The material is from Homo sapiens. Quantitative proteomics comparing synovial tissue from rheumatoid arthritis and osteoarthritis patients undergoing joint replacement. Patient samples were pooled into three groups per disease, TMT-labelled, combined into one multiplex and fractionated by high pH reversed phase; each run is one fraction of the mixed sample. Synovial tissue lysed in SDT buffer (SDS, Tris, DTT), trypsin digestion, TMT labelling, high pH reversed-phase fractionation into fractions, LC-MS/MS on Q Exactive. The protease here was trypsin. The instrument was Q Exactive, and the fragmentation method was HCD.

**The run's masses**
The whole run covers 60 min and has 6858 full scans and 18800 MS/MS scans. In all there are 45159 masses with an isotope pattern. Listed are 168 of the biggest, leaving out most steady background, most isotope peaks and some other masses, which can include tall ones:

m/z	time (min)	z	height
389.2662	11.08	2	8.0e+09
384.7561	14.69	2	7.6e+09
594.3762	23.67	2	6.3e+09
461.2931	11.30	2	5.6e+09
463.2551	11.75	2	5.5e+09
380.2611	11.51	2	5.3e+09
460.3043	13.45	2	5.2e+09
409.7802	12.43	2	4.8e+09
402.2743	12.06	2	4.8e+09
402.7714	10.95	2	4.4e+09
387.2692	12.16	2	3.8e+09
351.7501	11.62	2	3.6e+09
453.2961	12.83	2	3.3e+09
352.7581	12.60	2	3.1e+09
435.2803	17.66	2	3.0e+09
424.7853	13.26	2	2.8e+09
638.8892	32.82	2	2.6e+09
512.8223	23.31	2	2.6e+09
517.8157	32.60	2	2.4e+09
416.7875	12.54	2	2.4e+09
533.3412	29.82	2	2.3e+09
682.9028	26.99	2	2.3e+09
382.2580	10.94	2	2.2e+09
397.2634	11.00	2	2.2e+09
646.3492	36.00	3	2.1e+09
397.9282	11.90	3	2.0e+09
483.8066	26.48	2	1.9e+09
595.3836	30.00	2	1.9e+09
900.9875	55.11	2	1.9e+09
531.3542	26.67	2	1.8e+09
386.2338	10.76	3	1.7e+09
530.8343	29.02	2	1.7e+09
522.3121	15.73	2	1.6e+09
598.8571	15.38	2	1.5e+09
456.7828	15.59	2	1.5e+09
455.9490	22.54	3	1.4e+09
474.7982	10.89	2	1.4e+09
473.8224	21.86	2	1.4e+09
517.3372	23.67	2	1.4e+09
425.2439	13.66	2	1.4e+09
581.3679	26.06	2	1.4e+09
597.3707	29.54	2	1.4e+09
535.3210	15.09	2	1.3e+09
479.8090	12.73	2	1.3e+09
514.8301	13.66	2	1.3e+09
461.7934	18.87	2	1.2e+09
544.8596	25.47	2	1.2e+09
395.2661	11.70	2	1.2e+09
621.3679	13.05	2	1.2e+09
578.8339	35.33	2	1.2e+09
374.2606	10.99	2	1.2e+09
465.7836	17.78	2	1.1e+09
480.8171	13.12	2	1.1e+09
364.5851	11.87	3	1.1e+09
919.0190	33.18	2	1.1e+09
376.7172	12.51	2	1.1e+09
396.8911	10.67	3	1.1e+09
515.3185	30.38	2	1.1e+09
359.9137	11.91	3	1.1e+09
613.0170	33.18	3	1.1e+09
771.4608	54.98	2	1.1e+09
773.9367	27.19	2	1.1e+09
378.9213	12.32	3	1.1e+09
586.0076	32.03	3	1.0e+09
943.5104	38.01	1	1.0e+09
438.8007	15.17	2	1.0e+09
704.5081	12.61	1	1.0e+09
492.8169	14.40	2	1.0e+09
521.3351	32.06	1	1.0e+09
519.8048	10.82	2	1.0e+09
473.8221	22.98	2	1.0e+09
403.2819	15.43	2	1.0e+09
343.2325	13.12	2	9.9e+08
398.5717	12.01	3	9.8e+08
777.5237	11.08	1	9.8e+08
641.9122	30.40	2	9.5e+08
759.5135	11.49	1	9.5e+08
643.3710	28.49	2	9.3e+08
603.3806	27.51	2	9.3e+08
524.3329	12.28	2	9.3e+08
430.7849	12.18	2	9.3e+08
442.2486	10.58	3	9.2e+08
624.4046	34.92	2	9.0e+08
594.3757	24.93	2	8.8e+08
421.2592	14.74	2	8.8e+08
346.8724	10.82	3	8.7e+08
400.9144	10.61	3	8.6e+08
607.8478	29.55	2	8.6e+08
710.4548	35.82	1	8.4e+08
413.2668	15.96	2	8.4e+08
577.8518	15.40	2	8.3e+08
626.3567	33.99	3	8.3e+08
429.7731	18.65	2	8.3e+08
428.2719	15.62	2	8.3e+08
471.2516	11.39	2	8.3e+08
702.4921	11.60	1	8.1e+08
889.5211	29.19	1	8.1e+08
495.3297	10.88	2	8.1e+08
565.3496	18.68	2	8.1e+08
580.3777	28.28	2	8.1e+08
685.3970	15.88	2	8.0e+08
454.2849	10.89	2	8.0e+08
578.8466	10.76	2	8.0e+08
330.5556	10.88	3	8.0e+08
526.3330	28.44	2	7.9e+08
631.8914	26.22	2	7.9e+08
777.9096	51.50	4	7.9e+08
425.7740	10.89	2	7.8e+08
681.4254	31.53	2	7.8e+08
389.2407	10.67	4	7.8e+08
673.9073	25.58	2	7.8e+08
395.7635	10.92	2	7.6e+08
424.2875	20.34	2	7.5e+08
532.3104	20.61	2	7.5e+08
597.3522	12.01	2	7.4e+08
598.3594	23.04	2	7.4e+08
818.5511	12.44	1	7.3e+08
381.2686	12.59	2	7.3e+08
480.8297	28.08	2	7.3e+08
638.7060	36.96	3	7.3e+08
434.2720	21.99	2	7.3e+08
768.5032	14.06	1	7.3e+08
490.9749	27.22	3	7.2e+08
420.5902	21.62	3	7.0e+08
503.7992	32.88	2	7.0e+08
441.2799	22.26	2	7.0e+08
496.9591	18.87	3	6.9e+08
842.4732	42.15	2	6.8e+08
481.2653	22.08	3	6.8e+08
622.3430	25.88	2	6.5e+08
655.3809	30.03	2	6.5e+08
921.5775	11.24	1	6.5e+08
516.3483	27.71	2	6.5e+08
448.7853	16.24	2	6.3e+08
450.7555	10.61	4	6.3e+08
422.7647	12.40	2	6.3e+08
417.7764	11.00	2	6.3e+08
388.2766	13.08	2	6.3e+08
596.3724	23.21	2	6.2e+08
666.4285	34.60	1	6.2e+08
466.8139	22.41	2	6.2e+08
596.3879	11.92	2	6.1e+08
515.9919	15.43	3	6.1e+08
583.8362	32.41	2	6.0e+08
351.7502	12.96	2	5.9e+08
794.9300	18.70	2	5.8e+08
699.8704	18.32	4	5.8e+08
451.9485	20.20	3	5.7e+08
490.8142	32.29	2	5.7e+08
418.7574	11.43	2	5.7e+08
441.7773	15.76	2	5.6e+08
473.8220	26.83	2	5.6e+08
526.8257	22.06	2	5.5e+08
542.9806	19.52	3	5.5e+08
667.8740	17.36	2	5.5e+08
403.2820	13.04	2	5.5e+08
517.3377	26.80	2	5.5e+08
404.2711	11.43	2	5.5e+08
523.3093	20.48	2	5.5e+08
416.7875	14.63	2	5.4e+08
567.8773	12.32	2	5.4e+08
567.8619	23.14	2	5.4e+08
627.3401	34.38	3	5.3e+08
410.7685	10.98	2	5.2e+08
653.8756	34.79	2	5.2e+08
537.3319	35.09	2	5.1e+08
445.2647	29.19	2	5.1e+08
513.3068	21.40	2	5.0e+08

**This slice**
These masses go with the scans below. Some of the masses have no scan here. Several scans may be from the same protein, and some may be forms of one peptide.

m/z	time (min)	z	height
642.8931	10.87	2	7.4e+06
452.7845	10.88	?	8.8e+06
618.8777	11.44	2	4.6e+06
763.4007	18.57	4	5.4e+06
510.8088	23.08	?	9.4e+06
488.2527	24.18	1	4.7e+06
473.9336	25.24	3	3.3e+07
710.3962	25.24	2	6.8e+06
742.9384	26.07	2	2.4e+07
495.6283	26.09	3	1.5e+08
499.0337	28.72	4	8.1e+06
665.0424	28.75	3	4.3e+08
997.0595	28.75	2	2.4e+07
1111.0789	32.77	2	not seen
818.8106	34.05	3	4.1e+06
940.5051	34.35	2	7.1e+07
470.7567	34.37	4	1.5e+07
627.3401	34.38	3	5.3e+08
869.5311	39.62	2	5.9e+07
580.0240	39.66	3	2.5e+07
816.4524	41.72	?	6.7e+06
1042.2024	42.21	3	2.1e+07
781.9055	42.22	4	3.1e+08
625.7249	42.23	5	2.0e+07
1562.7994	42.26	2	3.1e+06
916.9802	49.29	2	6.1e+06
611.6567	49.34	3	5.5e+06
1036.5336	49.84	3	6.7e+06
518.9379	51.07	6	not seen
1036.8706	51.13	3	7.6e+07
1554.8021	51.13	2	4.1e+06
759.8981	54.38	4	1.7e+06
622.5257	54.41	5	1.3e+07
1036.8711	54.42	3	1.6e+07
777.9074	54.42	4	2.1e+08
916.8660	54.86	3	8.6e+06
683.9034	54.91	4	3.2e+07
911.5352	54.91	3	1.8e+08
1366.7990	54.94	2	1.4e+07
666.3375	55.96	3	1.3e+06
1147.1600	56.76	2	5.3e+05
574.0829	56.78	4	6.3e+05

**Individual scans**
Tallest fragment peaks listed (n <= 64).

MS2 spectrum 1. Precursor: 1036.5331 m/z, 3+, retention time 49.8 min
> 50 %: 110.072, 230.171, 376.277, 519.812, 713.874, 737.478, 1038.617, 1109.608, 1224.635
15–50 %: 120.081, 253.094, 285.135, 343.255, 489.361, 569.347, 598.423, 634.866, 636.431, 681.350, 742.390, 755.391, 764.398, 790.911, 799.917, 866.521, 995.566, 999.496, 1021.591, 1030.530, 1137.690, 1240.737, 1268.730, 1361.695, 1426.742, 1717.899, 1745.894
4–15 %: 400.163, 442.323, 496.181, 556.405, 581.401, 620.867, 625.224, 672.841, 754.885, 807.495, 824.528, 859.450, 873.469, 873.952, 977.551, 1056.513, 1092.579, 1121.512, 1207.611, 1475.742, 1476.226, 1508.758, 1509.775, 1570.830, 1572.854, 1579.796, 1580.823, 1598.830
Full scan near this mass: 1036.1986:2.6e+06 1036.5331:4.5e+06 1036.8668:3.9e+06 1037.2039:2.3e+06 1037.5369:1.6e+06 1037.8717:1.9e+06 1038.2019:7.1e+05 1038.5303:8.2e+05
Marked peaks: none
Peptide call: none found

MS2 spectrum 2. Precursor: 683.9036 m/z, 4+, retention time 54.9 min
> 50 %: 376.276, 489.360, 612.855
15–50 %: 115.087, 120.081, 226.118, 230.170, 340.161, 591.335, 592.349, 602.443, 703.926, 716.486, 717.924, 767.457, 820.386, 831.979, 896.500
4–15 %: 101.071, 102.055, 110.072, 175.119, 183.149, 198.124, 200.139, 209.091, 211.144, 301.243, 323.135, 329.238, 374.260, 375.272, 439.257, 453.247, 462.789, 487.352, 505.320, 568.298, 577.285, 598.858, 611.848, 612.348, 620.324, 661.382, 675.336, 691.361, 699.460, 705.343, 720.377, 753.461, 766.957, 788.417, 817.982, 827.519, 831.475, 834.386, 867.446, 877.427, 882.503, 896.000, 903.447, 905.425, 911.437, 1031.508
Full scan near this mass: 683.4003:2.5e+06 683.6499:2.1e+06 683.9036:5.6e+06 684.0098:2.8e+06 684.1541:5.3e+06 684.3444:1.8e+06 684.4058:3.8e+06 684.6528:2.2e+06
Marked peaks:
376.276  y1
489.360  y2
602.443  y3
716.486  y4
329.238  b1
591.335  b3
720.377  b4
867.446  b5
612.855  b6^2
661.382  b7^2
717.924  b8^2
767.457  b9^2
831.979  b10^2
896.500  b11^2
699.460  y4-NH3
827.519  y5-NH3
462.789  y6-NH3^2
301.243  a1
183.149  internal PL-CO
198.124  internal PQ-CO
211.144  internal PL
226.118  internal PQ
340.161  internal PQN
439.257  internal PLVE
453.247  internal PQNL
568.298  internal PLVEE
101.071  Imm-Q
102.055  Imm-E
120.081  Imm-F
230.170  intact tag
Peptide call: (tmt)-VFDEFK(tmt)PLVEEPQNLIK(tmt)
Chance of being right: 0.99
Source protein: Albumin (ALB, P02768)
Likely co-fragmented peptide: (tmt)-MTDQEAIQDLWQWR (3+), giving y1 175.119, b3 577.285, y4 675.336, b4 705.343, y5 788.417, b5 834.386, y6 903.447, b6 905.425, y7 1031.508

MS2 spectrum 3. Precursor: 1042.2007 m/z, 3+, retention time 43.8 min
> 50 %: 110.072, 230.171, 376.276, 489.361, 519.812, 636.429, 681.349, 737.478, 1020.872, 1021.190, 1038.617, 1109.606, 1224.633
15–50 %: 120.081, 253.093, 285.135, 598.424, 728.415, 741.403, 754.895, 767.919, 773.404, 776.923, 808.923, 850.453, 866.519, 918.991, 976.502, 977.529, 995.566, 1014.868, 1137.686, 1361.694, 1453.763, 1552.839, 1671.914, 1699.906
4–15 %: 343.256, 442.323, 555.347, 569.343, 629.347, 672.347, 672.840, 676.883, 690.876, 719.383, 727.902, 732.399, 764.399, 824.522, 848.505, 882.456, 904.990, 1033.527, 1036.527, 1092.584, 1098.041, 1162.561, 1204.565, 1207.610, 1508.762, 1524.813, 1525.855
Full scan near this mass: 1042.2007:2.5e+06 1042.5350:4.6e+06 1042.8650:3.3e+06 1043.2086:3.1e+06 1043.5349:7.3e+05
Marked peaks:
376.276  y1
489.361  y2
636.429  y3
737.478  y4
866.519  y5
995.566  y6
1109.606  y7
1224.633  y8
1361.694  y9
681.349  y9^2
1508.762  y10
343.256  b1
442.323  b2
598.424  b3
824.522  b5
1038.617  b7
519.812  b7^2
1137.686  b8
569.343  b8^2
773.404  b11^2
808.923  b12^2
882.456  b13^2
848.505  y5-H2O
1092.584  y7-NH3
1207.610  y8-NH3
672.347  y9-H2O^2
672.840  y9-NH3^2
764.399  b11-H2O^2
1552.839  b12-CH4SO
1699.906  b13-CH4SO
1020.872  prec-CH4SO^3
1036.527  prec-NH3^3
253.093  internal HD
285.135  internal FH
110.072  Imm-H
120.081  Imm-F
230.171  intact tag
Peptide call: (tmt)-LVRPEVDVM(ox)C(cam)TAFHDNEETFLK(tmt)
Chance of being right: 0.99
Source protein: Albumin (ALB, P02768)

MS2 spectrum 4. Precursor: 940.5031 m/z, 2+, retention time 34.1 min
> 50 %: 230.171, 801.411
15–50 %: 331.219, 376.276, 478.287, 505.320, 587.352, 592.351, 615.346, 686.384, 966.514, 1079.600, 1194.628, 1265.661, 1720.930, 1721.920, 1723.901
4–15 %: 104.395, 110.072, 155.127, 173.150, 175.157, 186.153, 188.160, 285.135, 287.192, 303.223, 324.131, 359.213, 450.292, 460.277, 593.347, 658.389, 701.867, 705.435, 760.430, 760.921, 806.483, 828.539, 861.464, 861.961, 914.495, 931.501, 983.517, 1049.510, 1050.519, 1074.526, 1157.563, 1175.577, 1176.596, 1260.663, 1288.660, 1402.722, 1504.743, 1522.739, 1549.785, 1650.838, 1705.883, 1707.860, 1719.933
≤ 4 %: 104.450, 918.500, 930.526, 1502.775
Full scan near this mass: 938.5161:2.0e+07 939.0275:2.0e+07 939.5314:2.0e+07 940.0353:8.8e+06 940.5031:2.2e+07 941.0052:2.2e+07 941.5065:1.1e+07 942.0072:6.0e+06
Marked peaks:
376.276  y1
505.320  y2
592.351  y3
705.435  y4
806.483  y5
966.514  y6
1079.600  y7
1194.628  y8
1265.661  y9
1402.722  y10
701.867  y10^2
1549.785  y11
331.219  b1
478.287  b2
615.346  b3
686.384  b4
801.411  b5
914.495  b6
1074.526  b7
1175.577  b8
1288.660  b9
1504.743  b11
460.277  b2-H2O
1157.563  b8-H2O
303.223  a1
450.292  a2
587.352  a3
658.389  a4
1260.663  a9
931.501  prec-H2O^2
285.135  internal FH
324.131  internal HAD
110.072  Imm-H
230.171  intact tag
Peptide call: (tmt)-TFHADIC(cam)TLSEK(tmt)
Chance of being right: 0.99
Source protein: Albumin (ALB, P02768)

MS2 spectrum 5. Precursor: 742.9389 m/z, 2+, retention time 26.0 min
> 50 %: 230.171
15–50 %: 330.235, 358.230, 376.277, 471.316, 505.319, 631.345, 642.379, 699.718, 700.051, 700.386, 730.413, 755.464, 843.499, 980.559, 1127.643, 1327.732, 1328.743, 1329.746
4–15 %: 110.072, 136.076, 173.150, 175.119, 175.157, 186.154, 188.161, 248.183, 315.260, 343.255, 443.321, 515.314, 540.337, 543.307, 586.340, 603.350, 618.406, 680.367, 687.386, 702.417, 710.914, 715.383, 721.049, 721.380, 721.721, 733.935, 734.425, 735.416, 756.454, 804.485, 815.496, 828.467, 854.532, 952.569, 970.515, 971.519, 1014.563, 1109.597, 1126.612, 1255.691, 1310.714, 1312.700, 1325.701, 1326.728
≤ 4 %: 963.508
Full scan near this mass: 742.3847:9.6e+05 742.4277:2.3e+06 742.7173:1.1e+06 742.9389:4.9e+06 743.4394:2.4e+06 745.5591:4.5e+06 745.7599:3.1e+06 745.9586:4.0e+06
Marked peaks:
376.277  y1
505.319  y2
642.379  y3
755.464  y4
854.532  y5
1014.563  y6
1127.643  y7
358.230  b1
471.316  b2
631.345  b3
730.413  b4
843.499  b5
980.559  b6
1109.597  b7
330.235  a1
443.321  a2
603.350  a3
702.417  a4
733.935  prec-H2O^2
734.425  prec-NH3^2
110.072  Imm-H
230.171  intact tag
Peptide call: (tmt)-QLC(cam)VLHEK(tmt)
Chance of being right: 0.99
Source protein: Albumin (ALB, P02768)

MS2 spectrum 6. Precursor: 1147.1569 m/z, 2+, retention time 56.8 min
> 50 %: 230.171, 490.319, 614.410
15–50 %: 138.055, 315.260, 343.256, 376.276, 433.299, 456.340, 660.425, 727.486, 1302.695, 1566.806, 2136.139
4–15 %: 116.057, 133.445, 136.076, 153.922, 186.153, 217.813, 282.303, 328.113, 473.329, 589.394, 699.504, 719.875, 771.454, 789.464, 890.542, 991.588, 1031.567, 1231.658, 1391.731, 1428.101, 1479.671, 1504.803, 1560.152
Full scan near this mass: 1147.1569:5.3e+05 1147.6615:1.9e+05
Marked peaks:
376.276  y1
433.299  y2
490.319  y3
589.394  y4
660.425  y5
789.464  y6
1231.658  y10
1302.695  y11
1566.806  y13
343.256  b1
456.340  b2
614.410  b4
727.486  b5
890.542  b6
991.588  b7
771.454  y6-H2O
315.260  a1
136.076  Imm-Y
230.171  intact tag
Peptide call: (tmt)-LLGTIYTAAEEIEAVGGK(tmt)
Chance of being right: 0.99
Source protein: Hydroxysteroid dehydrogenase-like protein 2 (HSDL2, Q6YN16)

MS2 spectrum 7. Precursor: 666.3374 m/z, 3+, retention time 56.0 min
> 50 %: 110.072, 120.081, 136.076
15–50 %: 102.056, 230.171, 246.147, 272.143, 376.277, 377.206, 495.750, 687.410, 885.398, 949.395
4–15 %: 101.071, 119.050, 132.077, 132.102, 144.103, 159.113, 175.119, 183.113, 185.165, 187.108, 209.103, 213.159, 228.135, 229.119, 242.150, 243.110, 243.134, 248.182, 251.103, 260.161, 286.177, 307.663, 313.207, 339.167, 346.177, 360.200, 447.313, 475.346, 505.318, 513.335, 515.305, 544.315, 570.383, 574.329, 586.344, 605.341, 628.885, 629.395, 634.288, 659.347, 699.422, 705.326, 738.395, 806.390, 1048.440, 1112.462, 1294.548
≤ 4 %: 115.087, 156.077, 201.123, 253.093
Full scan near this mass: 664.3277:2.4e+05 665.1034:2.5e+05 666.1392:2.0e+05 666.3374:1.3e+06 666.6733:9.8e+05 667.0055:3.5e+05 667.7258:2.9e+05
Marked peaks:
132.102  y1
260.161  y2
377.206  b1
634.288  b3
705.326  b4
949.395  b6
1112.462  b7
242.150  y2-H2O
243.134  y2-NH3
885.398  b6-CH4SO
286.177  internal SVV
101.071  Imm-Q
102.056  Imm-E
136.076  Imm-Y
230.171  intact tag
Peptide call: (tmt)-M(ox)PC(cam)AEDYLSVVLNQL
Chance of being right: 0.99
Source protein: Albumin (ALB, P02768)

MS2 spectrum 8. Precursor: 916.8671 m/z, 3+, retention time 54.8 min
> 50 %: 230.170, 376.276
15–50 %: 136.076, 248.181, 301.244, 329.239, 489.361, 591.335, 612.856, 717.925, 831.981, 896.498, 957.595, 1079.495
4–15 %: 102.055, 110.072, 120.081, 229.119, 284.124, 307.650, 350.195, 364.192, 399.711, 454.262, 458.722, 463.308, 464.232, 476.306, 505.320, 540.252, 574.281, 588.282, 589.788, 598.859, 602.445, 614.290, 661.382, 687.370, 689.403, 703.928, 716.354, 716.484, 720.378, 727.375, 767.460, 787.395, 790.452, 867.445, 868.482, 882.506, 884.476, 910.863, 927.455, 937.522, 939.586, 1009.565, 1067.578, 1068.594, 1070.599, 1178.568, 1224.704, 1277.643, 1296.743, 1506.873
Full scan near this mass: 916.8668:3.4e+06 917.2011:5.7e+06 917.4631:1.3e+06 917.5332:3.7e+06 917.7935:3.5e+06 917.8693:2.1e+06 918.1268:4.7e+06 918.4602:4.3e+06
Compared with scan 2, this peptide measures about 15.99 Da heavier. The peaks in common include scan 2's b8^2, b9^2, b10^2, b11^2, y1, y2, y3 and y4.
Marked peaks:
376.276  y1
489.361  y2
602.445  y3
716.484  y4
957.595  y6
329.239  b1
476.306  b2
591.335  b3
720.378  b4
867.445  b5
1224.704  b6
612.856  b6^2
661.382  b7^2
717.925  b8^2
767.460  b9^2
831.981  b10^2
896.498  b11^2
1296.743  y9-H2O
1506.873  y11-H2O
301.244  a1
910.863  prec-H2O^3
229.119  internal VE
102.055  Imm-E
120.081  Imm-F
230.170  intact tag
Peptide call: (tmt)-VFDEFK(tmt)PLVEEP(ox)QNLIK(tmt)
Chance of being right: 0.75
Lower-ranked matches: none of these (0.25)
Source protein: Albumin (ALB, P02768), if the peptide is right

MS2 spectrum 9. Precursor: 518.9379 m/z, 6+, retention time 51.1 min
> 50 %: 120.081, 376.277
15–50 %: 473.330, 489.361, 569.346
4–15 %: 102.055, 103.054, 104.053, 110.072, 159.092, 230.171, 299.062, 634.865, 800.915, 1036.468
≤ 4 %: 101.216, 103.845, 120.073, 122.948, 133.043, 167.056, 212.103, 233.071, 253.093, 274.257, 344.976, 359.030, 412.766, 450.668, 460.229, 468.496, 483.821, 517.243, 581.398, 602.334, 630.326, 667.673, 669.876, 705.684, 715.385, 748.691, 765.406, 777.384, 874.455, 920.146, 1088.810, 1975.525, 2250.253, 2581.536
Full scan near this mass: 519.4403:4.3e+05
Against scan 3, the neutral mass is about 16.00 Da lighter. The peaks in common include that scan's b8^2, y1 and y2. Moved by the same mass, divided by the ion's charge: that scan's b11^2 to 765.406, b12^2 to 800.915, b13^2 to 874.455.
Marked peaks:
376.277  y1
489.361  y2
412.766  b5^2
569.346  b8^2
634.865  b9^2
765.406  b11^2
800.915  b12^2
874.455  b13^2
581.398  b3-NH3
253.093  internal HD
102.055  Imm-E
104.053  Imm-M
110.072  Imm-H
120.081  Imm-F
133.043  Imm-C(cam)
230.171  intact tag
Peptide call: (tmt)-LVRPEVDVMC(cam)TAFHDNEETFLK(tmt)
Chance of being right: 0.90
Source protein: Albumin (ALB, P02768)

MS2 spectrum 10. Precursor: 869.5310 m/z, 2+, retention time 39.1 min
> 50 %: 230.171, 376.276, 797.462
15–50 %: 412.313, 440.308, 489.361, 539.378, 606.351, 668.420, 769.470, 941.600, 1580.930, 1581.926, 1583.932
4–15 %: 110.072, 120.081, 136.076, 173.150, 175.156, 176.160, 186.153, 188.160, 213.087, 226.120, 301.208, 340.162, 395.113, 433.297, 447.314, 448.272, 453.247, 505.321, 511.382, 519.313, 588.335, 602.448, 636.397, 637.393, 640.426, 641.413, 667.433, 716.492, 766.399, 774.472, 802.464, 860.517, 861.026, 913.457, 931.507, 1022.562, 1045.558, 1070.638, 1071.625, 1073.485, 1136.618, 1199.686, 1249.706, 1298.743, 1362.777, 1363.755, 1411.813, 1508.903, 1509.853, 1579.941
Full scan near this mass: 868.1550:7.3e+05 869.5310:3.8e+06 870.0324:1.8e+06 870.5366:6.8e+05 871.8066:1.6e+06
Against scan 2, the neutral mass is about 994.54 Da lighter. Recurring here: scan 2's y1, y2, y3 and y4.
Marked peaks:
376.276  y1
489.361  y2
602.448  y3
716.492  y4
941.600  y6
1070.638  y7
1199.686  y8
1298.743  y9
440.308  b2
539.378  b3
668.420  b4
797.462  b5
1022.562  b7
1136.618  b8
1249.706  b9
1362.777  b10
412.313  a2
511.382  a3
640.426  a4
769.470  a5
860.517  prec-H2O^2
861.026  prec-NH3^2
226.120  internal PQ
340.162  internal PQN
453.247  internal PQNL
230.171  intact tag
Peptide call: (tmt)-PLVEEPQNLIK(tmt)
Chance of being right: 0.99
Source protein: Albumin (ALB, P02768)

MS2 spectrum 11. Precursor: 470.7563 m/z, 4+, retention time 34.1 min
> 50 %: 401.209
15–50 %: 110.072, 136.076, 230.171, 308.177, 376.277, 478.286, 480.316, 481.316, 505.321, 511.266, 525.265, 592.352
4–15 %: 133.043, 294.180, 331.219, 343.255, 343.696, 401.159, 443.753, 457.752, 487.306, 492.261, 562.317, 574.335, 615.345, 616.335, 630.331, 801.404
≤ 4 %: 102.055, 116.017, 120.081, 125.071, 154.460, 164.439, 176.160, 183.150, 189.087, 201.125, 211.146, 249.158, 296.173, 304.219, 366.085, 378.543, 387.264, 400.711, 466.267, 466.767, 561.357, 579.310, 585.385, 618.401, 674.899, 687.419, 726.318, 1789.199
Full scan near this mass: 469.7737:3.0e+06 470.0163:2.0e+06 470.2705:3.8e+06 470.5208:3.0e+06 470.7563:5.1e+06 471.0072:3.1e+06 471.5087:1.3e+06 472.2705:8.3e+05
The same neutral mass as scan 4, in a different charge state and at about the same time. Shared peaks include scan 4's b1, b2, b3, b5, y1, y2 and y3.
Marked peaks:
376.277  y1
505.321  y2
592.352  y3
331.219  b1
478.286  b2
615.345  b3
308.177  b3^2
343.696  b4^2
801.404  b5
401.209  b5^2
457.752  b6^2
487.306  y2-H2O
574.335  y3-H2O
687.419  y4-H2O
201.125  internal LS
102.055  Imm-E
110.072  Imm-H
120.081  Imm-F
133.043  Imm-C(cam)
230.171  intact tag
Peptide call: (tmt)-TFHADIC(cam)TLSEK(tmt)
Chance of being right: 0.99
Source protein: Albumin (ALB, P02768)

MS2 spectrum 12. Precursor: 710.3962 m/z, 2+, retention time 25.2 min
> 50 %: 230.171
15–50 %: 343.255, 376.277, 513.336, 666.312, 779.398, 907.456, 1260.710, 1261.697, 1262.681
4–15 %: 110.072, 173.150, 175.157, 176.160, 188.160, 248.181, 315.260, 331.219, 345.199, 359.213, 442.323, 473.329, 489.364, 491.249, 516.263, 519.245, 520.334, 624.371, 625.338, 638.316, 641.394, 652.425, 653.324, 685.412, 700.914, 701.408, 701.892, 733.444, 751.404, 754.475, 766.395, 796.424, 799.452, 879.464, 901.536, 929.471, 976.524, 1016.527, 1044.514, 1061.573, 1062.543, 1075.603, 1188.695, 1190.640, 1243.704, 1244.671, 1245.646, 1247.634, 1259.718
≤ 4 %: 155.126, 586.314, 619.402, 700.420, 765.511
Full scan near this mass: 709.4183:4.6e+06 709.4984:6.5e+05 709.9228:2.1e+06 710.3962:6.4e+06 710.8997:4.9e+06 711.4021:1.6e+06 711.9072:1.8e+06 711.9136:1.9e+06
Marked peaks:
376.277  y1
513.336  y2
641.394  y3
754.475  y4
901.536  y5
1061.573  y6
359.213  b1
519.245  b2
666.312  b3
779.398  b4
907.456  b5
1044.514  b6
624.371  y3-NH3
331.219  a1
491.249  a2
638.316  a3
751.404  a4
879.464  a5
110.072  Imm-H
230.171  intact tag
Peptide call: (tmt)-EC(cam)FLQHK(tmt)
Chance of being right: 0.99
Source protein: Albumin (ALB, P02768)

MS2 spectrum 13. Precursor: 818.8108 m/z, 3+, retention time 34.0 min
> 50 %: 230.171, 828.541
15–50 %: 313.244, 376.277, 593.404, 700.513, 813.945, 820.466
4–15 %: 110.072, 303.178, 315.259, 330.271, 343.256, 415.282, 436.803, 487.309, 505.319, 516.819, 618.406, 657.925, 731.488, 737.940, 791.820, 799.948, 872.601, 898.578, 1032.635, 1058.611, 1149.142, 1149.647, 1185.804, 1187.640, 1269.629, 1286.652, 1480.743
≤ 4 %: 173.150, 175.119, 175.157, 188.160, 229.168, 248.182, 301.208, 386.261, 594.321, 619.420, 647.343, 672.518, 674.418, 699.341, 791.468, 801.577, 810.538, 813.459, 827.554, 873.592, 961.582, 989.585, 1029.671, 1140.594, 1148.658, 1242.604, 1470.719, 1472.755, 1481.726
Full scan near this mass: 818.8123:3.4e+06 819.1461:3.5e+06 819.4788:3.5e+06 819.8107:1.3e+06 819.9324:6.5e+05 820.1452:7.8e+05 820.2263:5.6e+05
Marked peaks:
376.277  y1
505.319  y2
618.406  y3
731.488  y4
828.541  y5
1185.804  y6
593.404  y6^2
657.925  y7^2
343.256  b1
700.513  b2
415.282  b3^2
989.585  b4
1269.629  b6
813.945  b7^2
487.309  y2-H2O
810.538  y5-H2O
315.259  a1
672.518  a2
647.343  internal K(tmt)EC(cam)
230.171  intact tag
Peptide call: (tmt)-LK(tmt)EC(cam)C(triox)EK(tmt)PLLEK(tmt)
Chance of being right: 0.90
Source protein: Albumin (ALB, P02768)

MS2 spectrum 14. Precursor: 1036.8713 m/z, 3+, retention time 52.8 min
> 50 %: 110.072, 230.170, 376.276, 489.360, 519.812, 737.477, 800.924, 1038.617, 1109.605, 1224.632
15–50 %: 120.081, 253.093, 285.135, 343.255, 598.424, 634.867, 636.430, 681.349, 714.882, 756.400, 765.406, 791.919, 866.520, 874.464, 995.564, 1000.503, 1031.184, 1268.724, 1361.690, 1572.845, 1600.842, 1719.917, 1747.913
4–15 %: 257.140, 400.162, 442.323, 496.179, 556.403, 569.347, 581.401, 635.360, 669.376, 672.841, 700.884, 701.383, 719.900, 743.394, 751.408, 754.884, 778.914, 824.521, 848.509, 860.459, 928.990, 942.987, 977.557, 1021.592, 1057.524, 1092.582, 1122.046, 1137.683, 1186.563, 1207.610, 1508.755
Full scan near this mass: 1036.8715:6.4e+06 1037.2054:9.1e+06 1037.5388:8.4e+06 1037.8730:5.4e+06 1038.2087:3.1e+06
The same neutral mass as scan 9, at another charge, but 2 min later. Shared peaks include scan 9's b8^2, b9^2, b11^2, b12^2, b13^2, y1 and y2.
Marked peaks:
376.276  y1
489.360  y2
636.430  y3
737.477  y4
866.520  y5
995.564  y6
1109.605  y7
1224.632  y8
1361.690  y9
681.349  y9^2
1508.755  y10
754.884  y10^2
343.255  b1
442.323  b2
598.424  b3
824.521  b5
1038.617  b7
519.812  b7^2
1137.683  b8
569.347  b8^2
1268.724  b9
634.867  b9^2
714.882  b10^2
765.406  b11^2
1600.842  b12
800.924  b12^2
1747.913  b13
874.464  b13^2
942.987  b14^2
1000.503  b15^2
1057.524  b16^2
1122.046  b17^2
1186.563  b18^2
848.509  y5-H2O
977.557  y6-H2O
1092.582  y7-NH3
1207.610  y8-NH3
672.841  y9-NH3^2
581.401  b3-NH3
1021.592  b7-NH3
756.400  b11-H2O^2
791.919  b12-H2O^2
1572.845  a12
1719.917  a13
253.093  internal HD
257.140  internal FH-CO
285.135  internal FH
400.162  internal FHD
496.179  internal HDNE
110.072  Imm-H
120.081  Imm-F
230.170  intact tag
Peptide call: (tmt)-LVRPEVDVMC(cam)TAFHDNEETFLK(tmt)
Chance of being right: 0.99
Source protein: Albumin (ALB, P02768)

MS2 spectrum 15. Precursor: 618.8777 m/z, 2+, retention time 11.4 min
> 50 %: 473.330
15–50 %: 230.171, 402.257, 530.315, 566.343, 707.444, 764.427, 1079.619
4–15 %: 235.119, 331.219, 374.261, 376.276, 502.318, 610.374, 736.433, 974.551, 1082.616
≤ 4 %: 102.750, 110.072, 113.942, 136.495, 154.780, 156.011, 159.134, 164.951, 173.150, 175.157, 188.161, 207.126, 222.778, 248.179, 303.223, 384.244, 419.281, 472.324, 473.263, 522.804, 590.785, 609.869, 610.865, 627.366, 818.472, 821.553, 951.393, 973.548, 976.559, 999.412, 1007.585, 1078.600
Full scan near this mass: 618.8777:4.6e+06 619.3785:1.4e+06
Marked peaks:
376.276  y1
473.330  y2
707.444  y4
331.219  b1
402.257  b2
530.315  b3
627.366  b4
764.427  b5
818.472  y5-NH3
384.244  b2-H2O
303.223  a1
374.261  a2
502.318  a3
736.433  a5
609.869  prec-H2O^2
207.126  internal PH-CO
235.119  internal PH
110.072  Imm-H
230.171  intact tag
Peptide call: (tmt)-TAQPHPK(tmt)
Chance of being right: 0.99
Source protein: Hydroxysteroid dehydrogenase-like protein 2 (HSDL2, Q6YN16)

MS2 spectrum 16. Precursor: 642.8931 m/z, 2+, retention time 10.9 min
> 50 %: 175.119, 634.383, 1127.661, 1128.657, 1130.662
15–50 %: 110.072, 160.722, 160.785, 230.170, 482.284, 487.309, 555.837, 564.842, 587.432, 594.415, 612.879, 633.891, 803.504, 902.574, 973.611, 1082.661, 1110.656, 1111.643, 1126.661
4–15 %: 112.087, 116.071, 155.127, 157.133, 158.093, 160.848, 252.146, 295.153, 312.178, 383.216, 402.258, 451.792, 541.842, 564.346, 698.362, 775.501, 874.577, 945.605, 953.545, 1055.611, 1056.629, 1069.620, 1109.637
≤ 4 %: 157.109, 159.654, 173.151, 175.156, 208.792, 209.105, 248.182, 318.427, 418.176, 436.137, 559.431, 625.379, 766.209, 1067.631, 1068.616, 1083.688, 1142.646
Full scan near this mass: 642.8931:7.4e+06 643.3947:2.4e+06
Marked peaks:
175.119  y1
312.178  y2
383.216  y3
482.284  y4
698.362  y6
587.432  b1
803.504  b3
902.574  b4
451.792  b4^2
973.611  b5
487.309  b5^2
555.837  b6^2
157.109  y1-H2O
158.093  y1-NH3
295.153  y2-NH3
559.431  a1
874.577  a4
633.891  prec-H2O^2
634.383  prec-NH3^2
209.105  internal AH
110.072  Imm-H
112.087  Imm-R-NH3
230.170  intact tag
Peptide call: (tmt)-K(tmt)SEVAHR
Chance of being right: 0.95
Source protein: Albumin (ALB, P02768)

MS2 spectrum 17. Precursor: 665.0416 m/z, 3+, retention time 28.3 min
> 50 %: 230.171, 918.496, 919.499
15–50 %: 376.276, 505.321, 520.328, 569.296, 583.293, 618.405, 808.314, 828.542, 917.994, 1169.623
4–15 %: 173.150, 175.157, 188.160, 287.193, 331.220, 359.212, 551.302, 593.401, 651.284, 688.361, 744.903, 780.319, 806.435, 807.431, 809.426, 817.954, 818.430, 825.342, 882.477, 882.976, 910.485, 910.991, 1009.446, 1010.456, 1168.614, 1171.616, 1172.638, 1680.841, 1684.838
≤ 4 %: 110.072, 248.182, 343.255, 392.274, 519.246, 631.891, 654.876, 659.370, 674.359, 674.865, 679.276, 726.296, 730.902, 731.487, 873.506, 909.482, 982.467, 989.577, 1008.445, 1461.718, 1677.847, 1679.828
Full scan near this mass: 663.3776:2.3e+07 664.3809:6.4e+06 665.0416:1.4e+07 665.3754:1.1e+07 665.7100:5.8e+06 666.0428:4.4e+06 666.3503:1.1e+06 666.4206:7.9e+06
Compared with scan 13, this peptide measures about 461.31 Da lighter. Recurring here: that scan's y1, y2, y3, y4, y5 and y6^2. Moved by the same mass, divided by the ion's charge: scan 13's b6 to 808.314 (b4 here), b7^2 to 583.293 (b5^2 here).
Marked peaks:
376.276  y1
505.321  y2
618.405  y3
731.487  y4
828.542  y5
593.401  y6^2
817.954  y9^2
359.212  b1
519.246  b2
679.276  b3
808.314  b4
583.293  b5^2
688.361  b7^2
744.903  b8^2
809.426  b9^2
331.220  a1
651.284  a3
780.319  a4
659.370  prec-NH3^3
230.171  intact tag
Peptide call: (tmt)-EC(cam)C(cam)EK(tmt)PLLEK(tmt)
Chance of being right: 0.99
Source protein: Albumin (ALB, P02768)

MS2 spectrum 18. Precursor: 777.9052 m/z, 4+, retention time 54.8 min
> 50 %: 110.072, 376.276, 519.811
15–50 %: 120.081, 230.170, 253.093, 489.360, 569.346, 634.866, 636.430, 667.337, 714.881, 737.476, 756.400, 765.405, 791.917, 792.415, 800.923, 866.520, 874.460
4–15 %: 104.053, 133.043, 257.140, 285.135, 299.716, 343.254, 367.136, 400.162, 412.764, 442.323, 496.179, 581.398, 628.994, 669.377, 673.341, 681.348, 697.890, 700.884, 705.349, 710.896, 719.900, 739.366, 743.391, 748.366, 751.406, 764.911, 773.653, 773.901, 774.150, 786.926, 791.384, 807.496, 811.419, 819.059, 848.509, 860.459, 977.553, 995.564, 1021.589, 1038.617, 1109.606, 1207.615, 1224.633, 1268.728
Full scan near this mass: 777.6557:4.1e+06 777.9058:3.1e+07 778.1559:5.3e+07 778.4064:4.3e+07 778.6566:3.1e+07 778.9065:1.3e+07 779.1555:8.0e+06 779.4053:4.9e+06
The same neutral mass as scan 14, in a different charge state, but 2 min later. Shared peaks include that scan's y2, y3, y4, y5, y6, y7, y8 and y9^2.
Marked peaks:
376.276  y1
489.360  y2
636.430  y3
737.476  y4
866.520  y5
995.564  y6
1109.606  y7
1224.633  y8
681.348  y9^2
343.254  b1
442.323  b2
299.716  b3^2
412.764  b5^2
1038.617  b7
519.811  b7^2
569.346  b8^2
1268.728  b9
634.866  b9^2
714.881  b10^2
765.405  b11^2
800.923  b12^2
874.460  b13^2
628.994  b14^3
667.337  b15^3
705.349  b16^3
748.366  b17^3
791.384  b18^3
848.509  y5-H2O
977.553  y6-H2O
1207.615  y8-NH3
581.398  b3-NH3
807.496  b5-NH3
1021.589  b7-NH3
756.400  b11-H2O^2
791.917  b12-H2O^2
792.415  b12-NH3^2
773.653  prec-NH3^4
253.093  internal HD
257.140  internal FH-CO
285.135  internal FH
367.136  internal HDN
400.162  internal FHD
496.179  internal HDNE
104.053  Imm-M
110.072  Imm-H
120.081  Imm-F
133.043  Imm-C(cam)
230.170  intact tag
773.901  prec-NH3^4 M+1
774.150  prec-NH3^4 M+2
Peptide call: (tmt)-LVRPEVDVMC(cam)TAFHDNEETFLK(tmt)
Chance of being right: 0.99
Source protein: Albumin (ALB, P02768)

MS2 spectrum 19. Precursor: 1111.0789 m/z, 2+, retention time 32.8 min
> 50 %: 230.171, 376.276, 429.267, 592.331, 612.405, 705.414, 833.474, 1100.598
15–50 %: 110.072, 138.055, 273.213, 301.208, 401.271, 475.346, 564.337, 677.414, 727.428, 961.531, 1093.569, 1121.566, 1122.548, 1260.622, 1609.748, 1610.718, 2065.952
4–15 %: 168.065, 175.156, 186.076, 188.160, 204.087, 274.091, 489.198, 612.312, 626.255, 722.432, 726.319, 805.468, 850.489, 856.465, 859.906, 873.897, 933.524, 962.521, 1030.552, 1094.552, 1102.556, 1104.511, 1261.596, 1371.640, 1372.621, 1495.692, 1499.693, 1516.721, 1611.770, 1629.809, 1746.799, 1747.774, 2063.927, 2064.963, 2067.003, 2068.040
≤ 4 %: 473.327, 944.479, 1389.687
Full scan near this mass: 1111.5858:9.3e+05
Marked peaks:
376.276  y1
475.346  y2
612.405  y3
727.428  y4
856.465  y5
1100.598  y7
1260.622  y8
1516.721  y10
1629.809  y11
301.208  b1
429.267  b2
592.331  b3
705.414  b4
833.474  b5
961.531  b6
1121.566  b7
1609.748  b11
1746.799  b12
873.897  b12^2
1371.640  y9-NH3
1499.693  y10-NH3
273.213  a1
401.271  a2
564.337  a3
1093.569  a7
1102.556  prec-NH3^2
489.198  internal PFED
626.255  internal PFEDH
110.072  Imm-H
230.171  intact tag
Peptide call: (tmt)-AQYLQQC(cam)PFEDHVK(tmt)
Chance of being right: 0.99
Source protein: Albumin (ALB, P02768)

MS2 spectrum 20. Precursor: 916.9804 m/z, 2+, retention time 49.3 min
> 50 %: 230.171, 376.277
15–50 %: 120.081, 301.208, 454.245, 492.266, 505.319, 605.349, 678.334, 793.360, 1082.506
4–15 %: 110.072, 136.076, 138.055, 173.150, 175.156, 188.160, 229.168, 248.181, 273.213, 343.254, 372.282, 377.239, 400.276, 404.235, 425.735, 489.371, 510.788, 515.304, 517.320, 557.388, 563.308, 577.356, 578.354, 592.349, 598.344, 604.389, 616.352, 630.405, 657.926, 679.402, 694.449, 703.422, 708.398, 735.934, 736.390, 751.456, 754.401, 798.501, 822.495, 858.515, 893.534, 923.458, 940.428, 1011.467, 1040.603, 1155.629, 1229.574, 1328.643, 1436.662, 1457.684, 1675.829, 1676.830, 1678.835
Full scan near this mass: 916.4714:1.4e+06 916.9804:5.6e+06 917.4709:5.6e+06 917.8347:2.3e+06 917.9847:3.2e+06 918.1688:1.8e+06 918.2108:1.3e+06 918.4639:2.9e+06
Marked peaks:
376.277  y1
505.319  y2
604.389  y3
751.456  y4
822.495  y5
893.534  y6
1040.603  y7
1155.629  y8
301.208  b1
400.276  b2
563.308  b3
678.334  b4
793.360  b5
940.428  b6
1011.467  b7
1082.506  b8
1229.574  b9
1328.643  b10
1457.684  b11
273.213  a1
372.282  a2
120.081  Imm-F
230.171  intact tag
Peptide call: (tmt)-AVM(diox)DDFAAFVEK(tmt)
Chance of being right: 0.90
Source protein: Albumin (ALB, P02768)

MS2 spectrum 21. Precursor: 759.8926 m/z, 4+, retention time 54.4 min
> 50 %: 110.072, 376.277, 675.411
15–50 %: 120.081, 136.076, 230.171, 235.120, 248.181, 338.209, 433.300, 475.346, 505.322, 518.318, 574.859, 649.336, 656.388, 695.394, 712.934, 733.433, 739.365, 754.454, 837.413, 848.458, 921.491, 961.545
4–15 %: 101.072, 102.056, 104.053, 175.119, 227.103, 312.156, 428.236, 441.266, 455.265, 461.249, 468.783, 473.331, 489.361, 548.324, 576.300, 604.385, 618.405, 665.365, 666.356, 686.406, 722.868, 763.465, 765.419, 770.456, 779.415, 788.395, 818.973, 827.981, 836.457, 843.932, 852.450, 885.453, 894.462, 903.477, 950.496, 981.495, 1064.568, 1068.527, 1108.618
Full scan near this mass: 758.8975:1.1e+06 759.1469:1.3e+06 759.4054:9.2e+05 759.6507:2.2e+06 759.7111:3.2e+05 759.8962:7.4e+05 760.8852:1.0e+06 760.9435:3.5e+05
Marked peaks:
376.277  y1
505.322  y2
618.405  y3
666.356  b3
765.419  b4
836.457  b5
1064.568  b7
101.072  Imm-Q
102.056  Imm-E
104.053  Imm-M
120.081  Imm-F
136.076  Imm-Y
230.171  intact tag
Peptide call: (tmt)-LC(cam)YVALDFEQEMATVASSSSLEK(tmt)
Chance of being right: 0.90
Source protein: POTE ankyrin domain family member F (POTEF, A5A3E0)

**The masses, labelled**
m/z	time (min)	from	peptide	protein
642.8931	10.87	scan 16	(tmt)-K(tmt)SEVAHR	ALB
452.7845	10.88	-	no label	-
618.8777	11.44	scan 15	(tmt)-TAQPHPK(tmt)	HSDL2
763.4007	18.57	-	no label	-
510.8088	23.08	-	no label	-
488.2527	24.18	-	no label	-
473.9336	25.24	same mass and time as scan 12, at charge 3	(tmt)-EC(cam)FLQHK(tmt)	ALB
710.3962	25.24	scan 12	(tmt)-EC(cam)FLQHK(tmt)	ALB
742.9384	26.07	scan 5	(tmt)-QLC(cam)VLHEK(tmt)	ALB
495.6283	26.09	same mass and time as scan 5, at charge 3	(tmt)-QLC(cam)VLHEK(tmt)	ALB
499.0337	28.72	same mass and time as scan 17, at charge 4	(tmt)-EC(cam)C(cam)EK(tmt)PLLEK(tmt)	ALB
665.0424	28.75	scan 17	(tmt)-EC(cam)C(cam)EK(tmt)PLLEK(tmt)	ALB
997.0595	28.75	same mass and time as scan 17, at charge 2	(tmt)-EC(cam)C(cam)EK(tmt)PLLEK(tmt)	ALB
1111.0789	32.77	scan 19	(tmt)-AQYLQQC(cam)PFEDHVK(tmt)	ALB
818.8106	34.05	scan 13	(tmt)-LK(tmt)EC(cam)C(triox)EK(tmt)PLLEK(tmt)	ALB
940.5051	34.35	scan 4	(tmt)-TFHADIC(cam)TLSEK(tmt)	ALB
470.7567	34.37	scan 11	(tmt)-TFHADIC(cam)TLSEK(tmt)	ALB
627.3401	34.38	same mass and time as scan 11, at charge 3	(tmt)-TFHADIC(cam)TLSEK(tmt)	ALB
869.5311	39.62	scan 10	(tmt)-PLVEEPQNLIK(tmt)	ALB
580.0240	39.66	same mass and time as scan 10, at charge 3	(tmt)-PLVEEPQNLIK(tmt)	ALB
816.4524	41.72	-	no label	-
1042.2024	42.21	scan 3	(tmt)-LVRPEVDVM(ox)C(cam)TAFHDNEETFLK(tmt)	ALB
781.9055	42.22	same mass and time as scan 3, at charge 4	(tmt)-LVRPEVDVM(ox)C(cam)TAFHDNEETFLK(tmt)	ALB
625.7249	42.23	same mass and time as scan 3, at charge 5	(tmt)-LVRPEVDVM(ox)C(cam)TAFHDNEETFLK(tmt)	ALB
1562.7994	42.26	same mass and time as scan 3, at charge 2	(tmt)-LVRPEVDVM(ox)C(cam)TAFHDNEETFLK(tmt)	ALB
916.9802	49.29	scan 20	(tmt)-AVM(diox)DDFAAFVEK(tmt)	ALB
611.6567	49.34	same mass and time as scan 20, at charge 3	(tmt)-AVM(diox)DDFAAFVEK(tmt)	ALB
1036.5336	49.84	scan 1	no label	-
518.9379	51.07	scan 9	(tmt)-LVRPEVDVMC(cam)TAFHDNEETFLK(tmt)	ALB
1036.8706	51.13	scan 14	(tmt)-LVRPEVDVMC(cam)TAFHDNEETFLK(tmt)	ALB
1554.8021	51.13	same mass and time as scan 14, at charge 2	(tmt)-LVRPEVDVMC(cam)TAFHDNEETFLK(tmt)	ALB
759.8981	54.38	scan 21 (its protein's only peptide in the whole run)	(tmt)-LC(cam)YVALDFEQEMATVASSSSLEK(tmt)	POTEF (rests on one peptide)
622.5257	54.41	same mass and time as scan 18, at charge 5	(tmt)-LVRPEVDVMC(cam)TAFHDNEETFLK(tmt)	ALB
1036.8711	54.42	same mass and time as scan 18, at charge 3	(tmt)-LVRPEVDVMC(cam)TAFHDNEETFLK(tmt)	ALB
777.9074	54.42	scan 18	(tmt)-LVRPEVDVMC(cam)TAFHDNEETFLK(tmt)	ALB
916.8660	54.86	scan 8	(tmt)-VFDEFK(tmt)PLVEEP(ox)QNLIK(tmt) (uncertain)	ALB, if the peptide is right
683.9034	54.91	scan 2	(tmt)-VFDEFK(tmt)PLVEEPQNLIK(tmt)	ALB
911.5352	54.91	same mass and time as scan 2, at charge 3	(tmt)-VFDEFK(tmt)PLVEEPQNLIK(tmt)	ALB
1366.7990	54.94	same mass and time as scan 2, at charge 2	(tmt)-VFDEFK(tmt)PLVEEPQNLIK(tmt)	ALB
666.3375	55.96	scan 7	(tmt)-M(ox)PC(cam)AEDYLSVVLNQL	ALB
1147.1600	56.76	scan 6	(tmt)-LLGTIYTAAEEIEAVGGK(tmt)	HSDL2
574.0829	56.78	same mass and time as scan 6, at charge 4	(tmt)-LLGTIYTAAEEIEAVGGK(tmt)	HSDL2

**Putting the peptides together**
- Scans 2, 3, 4, 5, 7, 9, 10, 11, 12, 13, 14, 16, 17, 18, 19 and 20: 12 peptides of Albumin (ALB, P02768). These scans cover residues 28-34, 52-65, 124-130, 139-160, 299-310, 397-413, 470-490, 532-543 and 570-581 of its 609 residues. Scan 8 may belong here too.
- Scans 6 and 15: 2 peptides of Hydroxysteroid dehydrogenase-like protein 2 (HSDL2, Q6YN16). These scans cover residues 43-67 of its 418 residues.